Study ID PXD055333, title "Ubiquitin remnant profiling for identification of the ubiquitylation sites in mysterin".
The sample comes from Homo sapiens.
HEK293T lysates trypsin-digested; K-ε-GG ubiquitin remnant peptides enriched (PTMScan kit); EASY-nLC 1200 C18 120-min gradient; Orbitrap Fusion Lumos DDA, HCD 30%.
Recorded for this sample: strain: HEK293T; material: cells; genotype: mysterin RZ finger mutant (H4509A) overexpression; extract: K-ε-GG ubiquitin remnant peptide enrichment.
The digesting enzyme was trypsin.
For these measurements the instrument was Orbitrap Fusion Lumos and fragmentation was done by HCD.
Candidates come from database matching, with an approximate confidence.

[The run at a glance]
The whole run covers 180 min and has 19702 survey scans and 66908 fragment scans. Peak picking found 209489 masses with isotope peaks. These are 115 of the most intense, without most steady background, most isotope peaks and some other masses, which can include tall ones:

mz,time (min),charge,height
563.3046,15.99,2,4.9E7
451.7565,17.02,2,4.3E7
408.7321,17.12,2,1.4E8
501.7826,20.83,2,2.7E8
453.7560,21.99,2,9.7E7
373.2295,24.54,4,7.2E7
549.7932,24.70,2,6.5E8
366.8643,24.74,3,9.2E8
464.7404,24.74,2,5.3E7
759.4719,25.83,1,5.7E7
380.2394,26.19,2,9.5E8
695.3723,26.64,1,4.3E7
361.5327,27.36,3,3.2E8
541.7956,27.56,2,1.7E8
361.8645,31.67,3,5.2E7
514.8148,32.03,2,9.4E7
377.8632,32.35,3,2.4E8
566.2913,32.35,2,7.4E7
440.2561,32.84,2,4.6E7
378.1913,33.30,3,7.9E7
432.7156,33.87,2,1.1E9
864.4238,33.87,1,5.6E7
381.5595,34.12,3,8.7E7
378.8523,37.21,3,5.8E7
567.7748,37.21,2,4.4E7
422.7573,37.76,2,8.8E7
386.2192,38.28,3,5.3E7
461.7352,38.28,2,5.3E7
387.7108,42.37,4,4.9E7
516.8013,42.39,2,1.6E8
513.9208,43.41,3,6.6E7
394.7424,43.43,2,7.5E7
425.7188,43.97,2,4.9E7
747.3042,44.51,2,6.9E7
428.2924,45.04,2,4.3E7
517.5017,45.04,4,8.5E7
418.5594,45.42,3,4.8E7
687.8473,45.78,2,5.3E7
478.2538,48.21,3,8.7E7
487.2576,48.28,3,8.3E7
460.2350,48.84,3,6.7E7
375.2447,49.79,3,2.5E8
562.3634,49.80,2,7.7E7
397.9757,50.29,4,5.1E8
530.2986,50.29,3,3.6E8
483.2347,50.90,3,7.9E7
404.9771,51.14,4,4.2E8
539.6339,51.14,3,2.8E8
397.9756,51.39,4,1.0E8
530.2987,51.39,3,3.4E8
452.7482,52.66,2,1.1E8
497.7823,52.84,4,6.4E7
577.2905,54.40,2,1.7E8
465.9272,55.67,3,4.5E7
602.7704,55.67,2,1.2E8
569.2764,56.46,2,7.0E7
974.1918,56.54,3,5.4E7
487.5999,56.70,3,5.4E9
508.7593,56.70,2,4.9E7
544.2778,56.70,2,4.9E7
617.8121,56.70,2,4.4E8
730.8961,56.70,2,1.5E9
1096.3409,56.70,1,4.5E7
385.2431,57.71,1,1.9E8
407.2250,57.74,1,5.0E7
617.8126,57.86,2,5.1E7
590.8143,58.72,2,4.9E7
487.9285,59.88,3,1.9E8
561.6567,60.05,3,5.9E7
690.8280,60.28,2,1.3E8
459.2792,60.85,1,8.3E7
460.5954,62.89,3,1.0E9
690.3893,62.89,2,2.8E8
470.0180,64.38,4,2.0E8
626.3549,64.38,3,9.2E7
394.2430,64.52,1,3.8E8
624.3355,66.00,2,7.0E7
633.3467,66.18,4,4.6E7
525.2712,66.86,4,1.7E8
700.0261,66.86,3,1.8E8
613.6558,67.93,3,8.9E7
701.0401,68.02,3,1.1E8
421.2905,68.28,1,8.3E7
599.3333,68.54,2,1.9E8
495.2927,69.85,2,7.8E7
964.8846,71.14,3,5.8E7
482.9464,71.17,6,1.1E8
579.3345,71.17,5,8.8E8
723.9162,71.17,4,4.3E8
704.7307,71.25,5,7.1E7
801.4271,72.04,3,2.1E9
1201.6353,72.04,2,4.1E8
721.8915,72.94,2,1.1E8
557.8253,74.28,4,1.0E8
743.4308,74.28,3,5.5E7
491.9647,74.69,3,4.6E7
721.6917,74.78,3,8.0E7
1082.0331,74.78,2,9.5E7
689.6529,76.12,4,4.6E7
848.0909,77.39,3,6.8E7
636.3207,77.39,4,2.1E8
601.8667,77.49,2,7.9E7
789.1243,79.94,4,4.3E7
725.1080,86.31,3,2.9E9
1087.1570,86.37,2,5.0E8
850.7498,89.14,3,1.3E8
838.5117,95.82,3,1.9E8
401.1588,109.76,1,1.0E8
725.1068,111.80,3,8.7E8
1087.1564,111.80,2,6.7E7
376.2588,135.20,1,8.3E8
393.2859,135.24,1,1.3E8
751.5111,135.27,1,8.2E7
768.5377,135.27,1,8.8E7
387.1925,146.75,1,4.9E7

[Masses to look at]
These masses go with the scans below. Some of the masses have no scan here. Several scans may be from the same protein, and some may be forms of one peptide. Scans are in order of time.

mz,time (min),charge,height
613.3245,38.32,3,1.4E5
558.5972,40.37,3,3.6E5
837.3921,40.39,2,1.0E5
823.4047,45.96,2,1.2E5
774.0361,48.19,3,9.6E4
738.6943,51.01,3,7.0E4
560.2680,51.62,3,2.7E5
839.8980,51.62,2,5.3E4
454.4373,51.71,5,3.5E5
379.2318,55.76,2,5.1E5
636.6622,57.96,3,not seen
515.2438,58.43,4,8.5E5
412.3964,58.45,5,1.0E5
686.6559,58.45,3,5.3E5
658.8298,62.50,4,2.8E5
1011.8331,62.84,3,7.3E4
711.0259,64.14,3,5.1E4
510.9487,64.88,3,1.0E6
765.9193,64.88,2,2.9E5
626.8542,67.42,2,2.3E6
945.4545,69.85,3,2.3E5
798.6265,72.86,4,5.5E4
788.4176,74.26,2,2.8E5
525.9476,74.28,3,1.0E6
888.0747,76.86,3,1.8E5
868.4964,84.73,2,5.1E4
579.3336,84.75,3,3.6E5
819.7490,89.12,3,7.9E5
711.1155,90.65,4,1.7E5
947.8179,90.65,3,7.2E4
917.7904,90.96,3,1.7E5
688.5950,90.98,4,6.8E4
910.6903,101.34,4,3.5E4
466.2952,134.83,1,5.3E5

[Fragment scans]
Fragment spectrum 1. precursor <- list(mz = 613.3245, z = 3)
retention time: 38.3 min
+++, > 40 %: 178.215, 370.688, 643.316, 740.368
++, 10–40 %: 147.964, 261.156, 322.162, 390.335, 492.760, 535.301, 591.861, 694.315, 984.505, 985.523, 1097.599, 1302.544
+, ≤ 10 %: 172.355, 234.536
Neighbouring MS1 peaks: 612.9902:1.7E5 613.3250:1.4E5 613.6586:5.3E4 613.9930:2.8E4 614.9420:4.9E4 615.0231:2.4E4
Marked peaks: -
Ranking: unknown

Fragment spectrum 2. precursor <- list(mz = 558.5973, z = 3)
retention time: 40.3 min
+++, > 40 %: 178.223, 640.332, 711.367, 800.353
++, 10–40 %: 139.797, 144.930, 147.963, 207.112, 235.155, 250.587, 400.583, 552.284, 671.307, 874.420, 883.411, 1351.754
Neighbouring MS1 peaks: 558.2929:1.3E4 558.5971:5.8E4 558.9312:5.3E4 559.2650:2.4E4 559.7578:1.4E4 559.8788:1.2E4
Marked peaks:
m/z 640.33: y5
m/z 711.37: y6 +A
m/z 874.42: y7 +Y
m/z 671.31: b7
m/z 800.35: b8 +E
Ranking:
1) GK[GG]ADGGAEYATYQTK (0.90)

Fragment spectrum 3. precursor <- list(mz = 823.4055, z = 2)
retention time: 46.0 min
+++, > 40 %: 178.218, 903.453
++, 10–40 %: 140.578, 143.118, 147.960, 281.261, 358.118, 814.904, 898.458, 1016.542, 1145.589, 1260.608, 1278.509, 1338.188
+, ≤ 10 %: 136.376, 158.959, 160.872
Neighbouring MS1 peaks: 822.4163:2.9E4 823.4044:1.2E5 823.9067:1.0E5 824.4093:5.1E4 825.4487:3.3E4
Marked peaks:
m/z 903.45: y7
m/z 1016.54: y8 +L
m/z 1145.59: y9 +E
m/z 1260.61: y10 +D
m/z 143.12: a2
m/z 814.90: parent-NH3 2+
Ranking:
1) GLNTDELGQK[GG]EEAK (0.70)
2) GLNTDELGQKEEAK[GG] (0.20)
Same sequence; the site is what is uncertain.

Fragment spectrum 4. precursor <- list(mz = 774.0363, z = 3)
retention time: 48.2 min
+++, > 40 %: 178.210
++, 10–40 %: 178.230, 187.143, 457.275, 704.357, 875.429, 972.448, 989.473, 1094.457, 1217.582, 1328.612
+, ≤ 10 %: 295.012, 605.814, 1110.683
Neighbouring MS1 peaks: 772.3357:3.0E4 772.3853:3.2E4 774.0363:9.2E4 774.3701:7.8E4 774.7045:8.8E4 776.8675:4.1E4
Marked peaks:
m/z 875.43: y8
m/z 989.47: y9 +N
m/z 1217.58: y11 +DL
m/z 457.28: b3 +TLK[GG]
m/z 972.45: y9-NH3
m/z 1328.61: y12-NH3
m/z 187.14: a2
Ranking:
1) TLK[GG]SQGDMQDLNGNNQSVTR (0.90)

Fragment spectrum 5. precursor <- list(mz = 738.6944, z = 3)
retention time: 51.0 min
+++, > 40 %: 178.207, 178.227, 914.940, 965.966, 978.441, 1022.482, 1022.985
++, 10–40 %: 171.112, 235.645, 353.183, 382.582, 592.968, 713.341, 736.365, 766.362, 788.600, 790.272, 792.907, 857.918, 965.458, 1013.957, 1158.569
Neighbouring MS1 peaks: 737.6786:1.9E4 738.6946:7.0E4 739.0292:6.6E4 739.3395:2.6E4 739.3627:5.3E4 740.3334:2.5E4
Marked peaks:
m/z 736.37: y11 2+
m/z 792.91: y12 2+ +L
m/z 914.94: y14 2+ +DE
m/z 965.46: y15 2+ +T
m/z 1022.48: y16 2+ +N
m/z 171.11: b2 +GL
m/z 1013.96: y16-NH3 2+
m/z 965.97: y15 2+ isotope
m/z 1022.99: y16 2+ isotope
Ranking:
1) GLNTDELGQK[GG]EEAKNYYK (0.40)
2) GLNTDELGQKEEAK[GG]NYYK (0.30)
3) GLNTDELGQKEEAKNYYK[GG] (0.20)
Same sequence; the site is what is uncertain.

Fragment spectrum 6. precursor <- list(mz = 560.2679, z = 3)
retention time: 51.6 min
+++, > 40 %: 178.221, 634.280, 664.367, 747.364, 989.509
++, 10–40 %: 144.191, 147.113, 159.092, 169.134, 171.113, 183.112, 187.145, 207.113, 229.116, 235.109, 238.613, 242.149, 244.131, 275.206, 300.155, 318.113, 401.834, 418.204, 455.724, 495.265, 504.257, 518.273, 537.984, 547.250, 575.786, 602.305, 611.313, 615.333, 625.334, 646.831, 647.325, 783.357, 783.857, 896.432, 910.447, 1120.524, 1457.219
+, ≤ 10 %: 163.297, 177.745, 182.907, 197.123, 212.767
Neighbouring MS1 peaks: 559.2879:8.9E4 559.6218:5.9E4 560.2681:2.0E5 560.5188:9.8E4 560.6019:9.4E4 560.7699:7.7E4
Marked peaks:
m/z 418.20: y3 +ENR
m/z 547.25: y4 +E
m/z 634.28: y5 +S
m/z 747.36: y6 +L
m/z 989.51: y7 +K[GG]
m/z 1120.52: y8 +M
m/z 783.36: y12 2+
m/z 242.15: b2 +LQ
m/z 318.11: internal-GEM
m/z 783.86: y12 2+ isotope
Ranking:
1) LQGEMMK[GG]LSEENR (0.99)

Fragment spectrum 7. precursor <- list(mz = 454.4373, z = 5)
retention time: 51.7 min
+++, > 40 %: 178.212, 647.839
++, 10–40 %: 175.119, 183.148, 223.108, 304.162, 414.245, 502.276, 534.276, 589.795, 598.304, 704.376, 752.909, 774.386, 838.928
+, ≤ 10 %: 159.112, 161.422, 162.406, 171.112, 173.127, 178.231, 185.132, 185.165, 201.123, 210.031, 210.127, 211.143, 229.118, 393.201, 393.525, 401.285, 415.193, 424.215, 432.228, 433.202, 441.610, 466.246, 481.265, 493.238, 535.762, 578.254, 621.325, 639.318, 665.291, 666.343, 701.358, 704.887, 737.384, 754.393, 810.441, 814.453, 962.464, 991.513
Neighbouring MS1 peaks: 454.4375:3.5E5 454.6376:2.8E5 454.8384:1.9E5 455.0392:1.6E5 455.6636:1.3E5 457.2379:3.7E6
Marked peaks:
m/z 175.12: y1 +R
m/z 304.16: y2 +E
m/z 433.20: y3 +E
m/z 774.39: y6 +PML
m/z 534.28: y8 2+ +HR
m/z 598.30: y9 2+ +Q
m/z 647.84: y10 2+ +V
m/z 432.23: y10 3+
m/z 704.38: y11 2+ +I
m/z 752.91: y12 2+ +P
m/z 502.28: y12 3+
m/z 838.93: y14 2+ +GD
m/z 415.19: y3-H2O
m/z 589.80: y9-NH3 2+
m/z 639.32: y10-NH3 2+
m/z 159.11: a2
m/z 183.15: internal-PI-CO
m/z 211.14: internal-PI
m/z 493.24: internal-SYK[GG]
m/z 578.25: internal-YK[GG]GD
Ranking:
1) VSYK[GG]GDPIVQHRPMLEER (0.99)

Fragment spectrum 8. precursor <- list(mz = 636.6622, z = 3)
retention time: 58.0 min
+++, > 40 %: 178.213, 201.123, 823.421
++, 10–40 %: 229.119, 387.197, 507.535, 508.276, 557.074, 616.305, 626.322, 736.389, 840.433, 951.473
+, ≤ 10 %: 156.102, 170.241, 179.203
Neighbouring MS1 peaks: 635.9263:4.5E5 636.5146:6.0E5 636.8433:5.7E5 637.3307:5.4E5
Marked peaks:
m/z 508.28: y4
m/z 736.39: y6 +VE
m/z 823.42: y7 +S
m/z 951.47: y8 +Q
m/z 840.43: y14 2+
m/z 229.12: b2 +DI
m/z 201.12: a2
m/z 387.20: internal-SGK[GG]
Ranking:
1) DISGK[GG]TQIQSVEPYTK (0.90)

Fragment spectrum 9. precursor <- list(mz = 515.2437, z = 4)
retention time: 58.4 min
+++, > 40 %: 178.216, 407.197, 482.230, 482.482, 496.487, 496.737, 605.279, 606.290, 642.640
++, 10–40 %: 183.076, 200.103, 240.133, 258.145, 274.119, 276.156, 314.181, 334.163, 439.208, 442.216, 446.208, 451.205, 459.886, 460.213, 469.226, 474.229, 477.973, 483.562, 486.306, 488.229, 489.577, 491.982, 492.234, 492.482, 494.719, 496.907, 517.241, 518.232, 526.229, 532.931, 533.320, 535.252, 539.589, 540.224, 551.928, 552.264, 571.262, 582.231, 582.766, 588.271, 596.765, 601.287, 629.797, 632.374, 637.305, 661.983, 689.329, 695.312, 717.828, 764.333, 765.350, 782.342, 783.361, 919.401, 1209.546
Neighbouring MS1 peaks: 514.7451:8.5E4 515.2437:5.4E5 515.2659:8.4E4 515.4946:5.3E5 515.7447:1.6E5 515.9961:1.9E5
Marked peaks:
m/z 276.16: y2 +EK
m/z 407.20: y3 +M
m/z 535.25: y4 +Q
m/z 606.29: y5 +A
m/z 629.80: y9 2+
m/z 258.15: y2-H2O
m/z 517.24: y4-H2O
m/z 518.23: y4-NH3
m/z 588.27: y5-H2O
m/z 552.26: y8-H2O 2+
m/z 183.08: b2-H2O
m/z 582.23: b5-H2O
m/z 695.31: b6-H2O
m/z 782.34: b7-H2O
m/z 919.40: b8-H2O
m/z 460.21: b8-H2O 2+
m/z 540.22: b9-H2O 2+
m/z 596.77: b10-H2O 2+
m/z 717.83: b11-H2O 2+
Ranking:
1) EAFHDISHC[Carbamidomethyl]LK[GG]AQMEK (0.90)

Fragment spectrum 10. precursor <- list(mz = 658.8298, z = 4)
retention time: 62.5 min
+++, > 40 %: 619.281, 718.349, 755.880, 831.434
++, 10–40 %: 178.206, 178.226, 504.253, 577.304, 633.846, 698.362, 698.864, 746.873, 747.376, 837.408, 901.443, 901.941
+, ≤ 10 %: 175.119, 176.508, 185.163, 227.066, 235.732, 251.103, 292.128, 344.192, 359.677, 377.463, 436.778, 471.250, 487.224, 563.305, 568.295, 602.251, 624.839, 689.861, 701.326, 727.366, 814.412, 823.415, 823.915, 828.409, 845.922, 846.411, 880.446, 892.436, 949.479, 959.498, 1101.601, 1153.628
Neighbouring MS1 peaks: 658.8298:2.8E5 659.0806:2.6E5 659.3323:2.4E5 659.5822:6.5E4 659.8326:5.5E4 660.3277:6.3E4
Marked peaks:
m/z 175.12: y1 +R
m/z 504.25: y4 +NSQ
m/z 619.28: y5 +D
m/z 718.35: y6 +V
m/z 359.68: y6 2+
m/z 831.43: y7 +I
m/z 959.50: y8 +Q
m/z 344.19: b2 +K[GG]T
m/z 577.30: b10 2+
m/z 633.85: b11 2+ +L
m/z 698.36: b12 2+ +E
m/z 755.88: b13 2+ +D
m/z 837.41: b14 2+ +Y
m/z 901.44: b15 2+ +Q
m/z 487.22: y4-NH3
m/z 602.25: y5-NH3
m/z 701.33: y6-NH3
m/z 814.41: y7-NH3
m/z 471.25: y8-H2O 2+
m/z 727.37: b6-H2O
m/z 568.30: b10-H2O 2+
m/z 624.84: b11-H2O 2+
m/z 689.86: b12-NH3 2+
m/z 746.87: b13-H2O 2+
m/z 747.38: b13-NH3 2+
m/z 828.41: b14-H2O 2+
m/z 892.44: b15-H2O 2+
m/z 949.48: b16-NH3 2+
m/z 292.13: internal-YQ
m/z 698.86: b12 2+ isotope
m/z 901.94: b15 2+ isotope
Ranking:
1) K[GG]TATQTGHTLLEDYQIVDNSQR (0.99)

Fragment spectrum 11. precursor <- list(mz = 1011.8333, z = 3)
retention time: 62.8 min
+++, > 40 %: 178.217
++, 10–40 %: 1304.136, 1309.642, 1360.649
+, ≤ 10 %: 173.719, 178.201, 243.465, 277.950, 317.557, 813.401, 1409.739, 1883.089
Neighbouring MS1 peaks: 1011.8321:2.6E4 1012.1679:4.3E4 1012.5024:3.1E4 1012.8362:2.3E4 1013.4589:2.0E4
Marked peaks:
m/z 1309.64: y11
m/z 1360.65: y24 2+
m/z 813.40: b14 2+
Ranking:
1) AK[GG]DTSSEEVNLSHIVPC[Carbamidomethyl]EPVPEEKPK (0.60)

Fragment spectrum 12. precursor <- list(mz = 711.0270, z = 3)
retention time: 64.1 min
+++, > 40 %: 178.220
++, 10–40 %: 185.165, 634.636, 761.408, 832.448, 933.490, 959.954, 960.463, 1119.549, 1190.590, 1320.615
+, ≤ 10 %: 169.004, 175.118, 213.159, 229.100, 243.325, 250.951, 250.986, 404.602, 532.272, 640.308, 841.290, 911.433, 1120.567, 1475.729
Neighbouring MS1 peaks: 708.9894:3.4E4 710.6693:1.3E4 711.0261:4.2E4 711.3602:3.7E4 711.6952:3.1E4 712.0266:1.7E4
Marked peaks:
m/z 175.12: y1 +R
m/z 761.41: y5
m/z 832.45: y6 +A
m/z 933.49: y7 +T
m/z 1119.55: y9 +GE
m/z 1190.59: y10 +A
m/z 1475.73: y13 +GVE
m/z 911.43: y16 2+ +MNT
m/z 959.95: y17 2+ +P
m/z 640.31: y17 3+
m/z 213.16: b2 +VL
m/z 185.17: a2
m/z 960.46: y17 2+ isotope
Ranking:
1) VLPMNTGVEAGETAC[Carbamidomethyl]K[GG]LAR (0.99)

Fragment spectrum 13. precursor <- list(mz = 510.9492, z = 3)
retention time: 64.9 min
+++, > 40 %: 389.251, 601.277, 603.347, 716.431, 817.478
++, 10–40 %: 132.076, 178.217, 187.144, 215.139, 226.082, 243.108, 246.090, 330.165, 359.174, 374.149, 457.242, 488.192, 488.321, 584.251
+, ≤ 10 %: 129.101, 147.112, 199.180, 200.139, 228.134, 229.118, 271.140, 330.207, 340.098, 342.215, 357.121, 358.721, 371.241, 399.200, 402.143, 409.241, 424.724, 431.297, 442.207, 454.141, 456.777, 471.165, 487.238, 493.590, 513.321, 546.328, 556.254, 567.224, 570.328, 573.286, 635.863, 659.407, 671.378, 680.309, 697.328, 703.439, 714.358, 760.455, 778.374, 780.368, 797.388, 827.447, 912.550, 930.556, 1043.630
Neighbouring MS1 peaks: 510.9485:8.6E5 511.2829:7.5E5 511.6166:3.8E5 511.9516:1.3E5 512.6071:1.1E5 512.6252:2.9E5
Marked peaks:
m/z 147.11: y1 +K
m/z 389.25: y2 +K[GG]
m/z 488.32: y3 +V
m/z 603.35: y4 +D
m/z 716.43: y5 +L
m/z 358.72: y5 2+
m/z 817.48: y6 +T
m/z 409.24: y6 2+
m/z 930.56: y7 +L
m/z 243.11: b2 +NQ
m/z 374.15: b3 +M
m/z 488.19: b4 +N
m/z 601.28: b5 +L
m/z 714.36: b6 +L
m/z 129.10: y1-H2O
m/z 371.24: y2-H2O
m/z 912.55: y7-H2O
m/z 456.78: y7-H2O 2+
m/z 513.32: y8-H2O 2+
m/z 635.86: y10-H2O 2+
m/z 226.08: b2-NH3
m/z 357.12: b3-NH3
m/z 471.17: b4-NH3
m/z 584.25: b5-NH3
m/z 697.33: b6-NH3
m/z 797.39: b7-H2O
m/z 573.29: a5
m/z 187.14: internal-LT-CO
m/z 200.14: internal-NL-CO
m/z 215.14: internal-LT
m/z 228.13: internal-NL
m/z 229.12: internal-LD
m/z 246.09: internal-MN
m/z 330.17: internal-TLD
m/z 342.22: internal-VK[GG]
m/z 359.17: internal-MNL
m/z 457.24: internal-DVK[GG]
m/z 570.33: internal-LDVK[GG]
Ranking:
1) NQMNLLTLDVK[GG]K (0.99)

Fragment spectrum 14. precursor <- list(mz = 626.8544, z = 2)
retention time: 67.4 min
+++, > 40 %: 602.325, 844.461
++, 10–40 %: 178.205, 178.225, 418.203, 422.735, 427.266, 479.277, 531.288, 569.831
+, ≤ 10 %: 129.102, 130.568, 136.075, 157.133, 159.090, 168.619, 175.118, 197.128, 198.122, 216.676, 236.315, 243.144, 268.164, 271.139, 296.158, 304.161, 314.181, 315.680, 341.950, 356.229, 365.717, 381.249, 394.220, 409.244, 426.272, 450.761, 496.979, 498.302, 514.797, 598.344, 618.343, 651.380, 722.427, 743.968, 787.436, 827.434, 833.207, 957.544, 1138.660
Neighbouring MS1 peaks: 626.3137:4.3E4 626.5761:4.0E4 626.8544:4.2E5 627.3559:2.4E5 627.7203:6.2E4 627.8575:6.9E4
Marked peaks:
m/z 175.12: y1 +R
m/z 304.16: y2 +E
m/z 418.20: y3 +N
m/z 531.29: y4 +L
m/z 602.33: y5 +A
m/z 844.46: y6 +K[GG]
m/z 422.74: y6 2+
m/z 957.54: y7 +L
m/z 479.28: y7 2+
m/z 514.80: y8 2+ +A
m/z 296.16: b3 +[Gln->pyro-Glu]-QLA
m/z 409.24: b4 +L
m/z 651.38: b5 +K[GG]
m/z 827.43: y6-NH3
m/z 197.13: a2
m/z 268.16: a3
m/z 381.25: a4
m/z 618.34: parent-NH3 2+
m/z 314.18: internal-K[GG]A
m/z 356.23: internal-LK[GG]
m/z 427.27: internal-ALK[GG]
m/z 498.30: internal-ALK[GG]A
Ranking:
1) [Gln->pyro-Glu]-QLALK[GG]ALNER (0.99)

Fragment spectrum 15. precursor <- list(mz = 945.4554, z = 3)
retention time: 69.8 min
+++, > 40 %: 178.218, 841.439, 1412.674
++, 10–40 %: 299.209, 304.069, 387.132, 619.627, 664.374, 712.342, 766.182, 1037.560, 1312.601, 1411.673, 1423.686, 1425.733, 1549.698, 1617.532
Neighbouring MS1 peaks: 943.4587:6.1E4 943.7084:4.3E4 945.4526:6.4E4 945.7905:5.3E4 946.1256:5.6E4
Marked peaks:
m/z 841.44: y6
m/z 1037.56: y8 +PV
m/z 1423.69: y11 +PC[Carbamidomethyl]E
m/z 712.34: y11 2+
m/z 1312.60: b12
m/z 1411.67: b13 +V
m/z 387.13: internal-PC[Carbamidomethyl]E
m/z 1412.67: b13 isotope
Ranking:
1) DTSSEEVNLSHIVPC[Carbamidomethyl]EPVPEEK[GG]PK (0.55)

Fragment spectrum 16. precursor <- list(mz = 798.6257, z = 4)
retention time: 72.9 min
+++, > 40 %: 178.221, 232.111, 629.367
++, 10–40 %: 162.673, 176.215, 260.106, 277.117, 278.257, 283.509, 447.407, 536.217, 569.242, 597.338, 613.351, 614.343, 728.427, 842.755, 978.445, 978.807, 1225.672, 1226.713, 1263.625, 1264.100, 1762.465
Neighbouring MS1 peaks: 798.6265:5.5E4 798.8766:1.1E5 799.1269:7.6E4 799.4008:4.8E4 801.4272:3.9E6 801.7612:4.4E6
Marked peaks:
m/z 629.37: y6
m/z 728.43: y7 +V
m/z 1225.67: y11
m/z 613.35: y11 2+
m/z 260.11: b2 +C[Carbamidomethyl]V
m/z 536.22: b4 +FE
m/z 232.11: a2
m/z 597.34: internal-PSK[GG]AV
Ranking:
1) C[Carbamidomethyl]VFEMPNENDKLNDMEPSK[GG]AVPLNASK (0.60)

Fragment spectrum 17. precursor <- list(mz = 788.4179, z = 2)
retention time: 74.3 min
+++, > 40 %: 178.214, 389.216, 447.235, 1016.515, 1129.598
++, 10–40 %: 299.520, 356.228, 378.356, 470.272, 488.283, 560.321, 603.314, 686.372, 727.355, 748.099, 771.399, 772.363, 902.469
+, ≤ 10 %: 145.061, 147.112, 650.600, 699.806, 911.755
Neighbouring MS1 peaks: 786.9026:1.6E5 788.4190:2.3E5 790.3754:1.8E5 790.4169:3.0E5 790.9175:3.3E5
Marked peaks:
m/z 147.11: y1 +K
m/z 389.22: y4 +GGQ
m/z 488.28: y5 +V
m/z 603.31: y6 +D
m/z 902.47: y8 +IW
m/z 1016.52: y9 +N
m/z 1129.60: y10 +L
m/z 686.37: y11 2+ +K[GG]
m/z 447.24: b3 +GFK[GG]
m/z 560.32: b4 +L
m/z 772.36: y7-NH3
m/z 356.23: internal-K[GG]L
m/z 470.27: internal-K[GG]LN
Ranking:
1) GFK[GG]LNIWDVGGQK (0.99)

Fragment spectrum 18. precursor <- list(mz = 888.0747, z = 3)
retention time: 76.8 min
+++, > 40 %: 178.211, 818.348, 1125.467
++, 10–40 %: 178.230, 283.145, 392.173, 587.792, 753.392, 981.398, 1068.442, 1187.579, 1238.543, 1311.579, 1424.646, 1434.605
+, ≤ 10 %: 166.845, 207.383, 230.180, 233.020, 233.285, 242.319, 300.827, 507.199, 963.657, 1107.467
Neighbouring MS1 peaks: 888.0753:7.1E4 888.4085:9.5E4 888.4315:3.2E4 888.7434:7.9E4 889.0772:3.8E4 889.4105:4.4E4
Marked peaks:
m/z 392.17: y3 +GC[Carbamidomethyl]R
m/z 507.20: y4 +D
m/z 818.35: y7 +PVD
m/z 981.40: y8 +Y
m/z 1068.44: y9 +S
m/z 1125.47: y10 +G
m/z 1238.54: y11 +L
m/z 753.39: b5
m/z 1311.58: b10
m/z 1424.65: b11 +L
m/z 1107.47: y10-H2O
m/z 283.15: a2
Ranking:
1) FYSK[GG]LDQEDALLGSYPVDDGC[Carbamidomethyl]R (0.90)

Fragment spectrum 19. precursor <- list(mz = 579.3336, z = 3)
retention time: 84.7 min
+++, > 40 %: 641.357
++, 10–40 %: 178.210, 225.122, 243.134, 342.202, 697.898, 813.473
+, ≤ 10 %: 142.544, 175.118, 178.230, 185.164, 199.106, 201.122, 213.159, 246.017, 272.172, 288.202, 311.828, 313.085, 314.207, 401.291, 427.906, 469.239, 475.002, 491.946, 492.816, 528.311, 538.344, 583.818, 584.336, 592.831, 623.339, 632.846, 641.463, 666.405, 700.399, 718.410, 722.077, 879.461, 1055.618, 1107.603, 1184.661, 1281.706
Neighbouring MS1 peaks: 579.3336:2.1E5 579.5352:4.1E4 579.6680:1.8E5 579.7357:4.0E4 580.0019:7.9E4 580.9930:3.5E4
Marked peaks:
m/z 175.12: y1 +R
m/z 288.20: y2 +L
m/z 401.29: y3 +I
m/z 538.34: y4 +H
m/z 666.41: y5 +Q
m/z 813.47: y6 +F
m/z 1055.62: y7 +K[GG]
m/z 528.31: y7 2+
m/z 1184.66: y8 +E
m/z 592.83: y8 2+
m/z 1281.71: y9 +P
m/z 641.36: y9 2+
m/z 697.90: y10 2+ +I
m/z 243.13: b2 +[Acetyl]-SL
m/z 342.20: b3 +V
m/z 583.82: y8-H2O 2+
m/z 632.85: y9-NH3 2+
m/z 225.12: b2-H2O
m/z 314.21: a3
m/z 185.16: internal-LV-CO
m/z 213.16: internal-LV
m/z 469.24: internal-PEK[GG]
Ranking:
1) [Acetyl]-SLVIPEK[GG]FQHILR (0.99)

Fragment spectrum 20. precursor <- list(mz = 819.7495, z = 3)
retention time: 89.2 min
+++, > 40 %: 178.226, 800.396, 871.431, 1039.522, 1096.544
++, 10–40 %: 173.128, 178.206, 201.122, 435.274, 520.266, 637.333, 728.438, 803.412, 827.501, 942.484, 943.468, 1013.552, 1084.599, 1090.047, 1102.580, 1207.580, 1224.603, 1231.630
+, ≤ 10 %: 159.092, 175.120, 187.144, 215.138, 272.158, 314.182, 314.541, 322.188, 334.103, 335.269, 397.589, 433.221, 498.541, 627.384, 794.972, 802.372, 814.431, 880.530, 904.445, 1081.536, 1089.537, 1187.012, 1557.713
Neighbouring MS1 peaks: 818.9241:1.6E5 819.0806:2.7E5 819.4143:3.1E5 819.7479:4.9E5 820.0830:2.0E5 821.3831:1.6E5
Marked peaks: -
Ranking: not identified

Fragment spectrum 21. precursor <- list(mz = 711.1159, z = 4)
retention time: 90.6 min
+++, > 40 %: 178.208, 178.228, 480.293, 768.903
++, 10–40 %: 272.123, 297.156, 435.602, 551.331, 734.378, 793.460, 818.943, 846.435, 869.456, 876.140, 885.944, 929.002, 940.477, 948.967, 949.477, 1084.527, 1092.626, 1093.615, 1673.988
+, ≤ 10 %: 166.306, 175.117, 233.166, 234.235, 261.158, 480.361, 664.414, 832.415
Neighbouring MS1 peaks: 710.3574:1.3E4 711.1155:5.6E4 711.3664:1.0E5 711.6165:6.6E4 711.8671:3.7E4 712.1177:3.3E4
Marked peaks:
m/z 480.29: y4
m/z 551.33: y5 +A
m/z 664.41: y6 +L
m/z 793.46: y7 +E
m/z 1092.63: y9 +GK[GG]
m/z 768.90: y13 2+
m/z 948.97: y16 2+ +C[Carbamidomethyl]TV
m/z 1084.53: y19 2+ +DGV
m/z 846.44: b8
m/z 297.16: b3-H2O
m/z 272.12: internal-VDG
m/z 949.48: y16 2+ isotope
Ranking:
1) VSQFLVDGVC[Carbamidomethyl]TVANC[Carbamidomethyl]VGK[GG]ELAPHVK (0.90)

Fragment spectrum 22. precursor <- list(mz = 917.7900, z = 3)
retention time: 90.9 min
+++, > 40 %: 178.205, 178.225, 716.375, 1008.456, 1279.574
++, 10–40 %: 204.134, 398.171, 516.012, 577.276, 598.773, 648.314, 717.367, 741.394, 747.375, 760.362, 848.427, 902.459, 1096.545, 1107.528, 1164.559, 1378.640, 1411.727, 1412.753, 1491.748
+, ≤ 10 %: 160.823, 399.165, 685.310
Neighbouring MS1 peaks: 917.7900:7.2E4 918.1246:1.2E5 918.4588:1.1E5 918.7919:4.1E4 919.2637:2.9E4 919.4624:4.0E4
Marked peaks:
m/z 204.13: y2 +GK
m/z 577.28: y5 +NC[Carbamidomethyl]V
m/z 648.31: y6 +A
m/z 747.38: y7 +V
m/z 848.43: y8 +T
m/z 1008.46: y9 +C[Carbamidomethyl]
m/z 1107.53: y10 +V
m/z 1164.56: y11 +G
m/z 1279.57: y12 +D
m/z 1378.64: y13 +V
m/z 398.17: b5-NH3
m/z 1096.55: b11-NH3
Ranking:
1) QATGGAAK[GG]VSQFLVDGVC[Carbamidomethyl]TVANC[Carbamidomethyl]VGK (0.90)

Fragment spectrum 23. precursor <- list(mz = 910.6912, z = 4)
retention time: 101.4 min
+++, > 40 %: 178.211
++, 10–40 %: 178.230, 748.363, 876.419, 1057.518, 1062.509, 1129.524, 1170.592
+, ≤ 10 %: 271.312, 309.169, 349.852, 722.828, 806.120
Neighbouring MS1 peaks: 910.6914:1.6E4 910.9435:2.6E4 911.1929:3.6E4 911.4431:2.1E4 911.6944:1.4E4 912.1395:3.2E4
Marked peaks:
m/z 748.36: y7
m/z 876.42: y8 +Q
m/z 1062.51: y9 +W
m/z 722.83: b13 2+
Ranking:
1) DK[GG]DGKSPLDGAM[Oxidation]VVAASSVQGFSTVWQGLEC[Carbamidomethyl]AAK (0.30)
2) DKDGK[GG]SPLDGAM[Oxidation]VVAASSVQGFSTVWQGLEC[Carbamidomethyl]AAK (0.30)
Same sequence; the site is what is uncertain.

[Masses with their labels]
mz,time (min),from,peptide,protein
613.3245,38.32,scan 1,no label,-
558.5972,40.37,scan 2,GK[GG]ADGGAEYATYQTK,CD46 (or a close relative)
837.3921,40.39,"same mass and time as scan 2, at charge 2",GK[GG]ADGGAEYATYQTK,CD46 (or a close relative)
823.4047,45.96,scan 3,GLNTDELGQK[GG]EEAK (site uncertain),SPART
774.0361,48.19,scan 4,TLK[GG]SQGDMQDLNGNNQSVTR,STAT3
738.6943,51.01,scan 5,GLNTDELGQK[GG]EEAKNYYK (site uncertain),SPART
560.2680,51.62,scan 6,LQGEMMK[GG]LSEENR,VAPA
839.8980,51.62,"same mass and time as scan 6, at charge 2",LQGEMMK[GG]LSEENR,VAPA
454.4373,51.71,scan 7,VSYK[GG]GDPIVQHRPMLEER,STAT3
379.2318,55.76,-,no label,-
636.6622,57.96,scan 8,DISGK[GG]TQIQSVEPYTK,STAT3
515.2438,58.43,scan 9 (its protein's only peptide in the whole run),EAFHDISHC[Carbamidomethyl]LK[GG]AQMEK,TMEM31 (rests on one peptide)
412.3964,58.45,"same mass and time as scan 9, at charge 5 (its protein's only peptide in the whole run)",EAFHDISHC[Carbamidomethyl]LK[GG]AQMEK,TMEM31 (rests on one peptide)
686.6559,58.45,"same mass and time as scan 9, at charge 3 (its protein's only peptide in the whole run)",EAFHDISHC[Carbamidomethyl]LK[GG]AQMEK,TMEM31 (rests on one peptide)
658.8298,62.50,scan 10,K[GG]TATQTGHTLLEDYQIVDNSQR,SPART
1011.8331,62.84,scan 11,AK[GG]DTSSEEVNLSHIVPC[Carbamidomethyl]EPVPEEKPK (uncertain),"SPART, if the peptide is right"
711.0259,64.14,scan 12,VLPMNTGVEAGETAC[Carbamidomethyl]K[GG]LAR,OAT
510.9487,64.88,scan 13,NQMNLLTLDVK[GG]K,MFN1
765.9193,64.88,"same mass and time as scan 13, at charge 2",NQMNLLTLDVK[GG]K,MFN1
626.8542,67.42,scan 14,[Gln->pyro-Glu]-QLALK[GG]ALNER,TMEM115
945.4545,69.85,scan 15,DTSSEEVNLSHIVPC[Carbamidomethyl]EPVPEEK[GG]PK (uncertain),"SPART, if the peptide is right"
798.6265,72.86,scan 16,C[Carbamidomethyl]VFEMPNENDKLNDMEPSK[GG]AVPLNASK (uncertain),"VAPA, if the peptide is right"
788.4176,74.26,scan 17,GFK[GG]LNIWDVGGQK,ARL2
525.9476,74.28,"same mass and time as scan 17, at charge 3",GFK[GG]LNIWDVGGQK,ARL2
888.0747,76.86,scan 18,FYSK[GG]LDQEDALLGSYPVDDGC[Carbamidomethyl]R,TBCB
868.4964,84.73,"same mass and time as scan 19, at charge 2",[Acetyl]-SLVIPEK[GG]FQHILR,RPS18
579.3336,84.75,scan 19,[Acetyl]-SLVIPEK[GG]FQHILR,RPS18
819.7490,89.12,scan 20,no label,-
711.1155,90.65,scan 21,VSQFLVDGVC[Carbamidomethyl]TVANC[Carbamidomethyl]VGK[GG]ELAPHVK,SPART
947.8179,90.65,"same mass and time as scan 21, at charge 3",VSQFLVDGVC[Carbamidomethyl]TVANC[Carbamidomethyl]VGK[GG]ELAPHVK,SPART
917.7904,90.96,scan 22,QATGGAAK[GG]VSQFLVDGVC[Carbamidomethyl]TVANC[Carbamidomethyl]VGK,SPART
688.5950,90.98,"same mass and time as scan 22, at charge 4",QATGGAAK[GG]VSQFLVDGVC[Carbamidomethyl]TVANC[Carbamidomethyl]VGK,SPART
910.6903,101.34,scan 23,DK[GG]DGKSPLDGAM[Oxidation]VVAASSVQGFSTVWQGLEC[Carbamidomethyl]AAK (only a guess),"SPART, if the peptide is right"
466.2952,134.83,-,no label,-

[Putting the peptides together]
- Scans 3, 5, 10, 21 and 22: 5 peptides of Spartin (SPART, Q8N0X7). These scans cover residues 30-47, 482-514 and 615-636 of its 666 residues. Scans 11, 15 and 23 may belong here too.
- Scans 4, 7 and 8: 3 peptides of Signal transducer and activator of transcription 3 (STAT3, P40763). These scans cover residues 178-197, 291-308 and 627-642 of its 770 residues.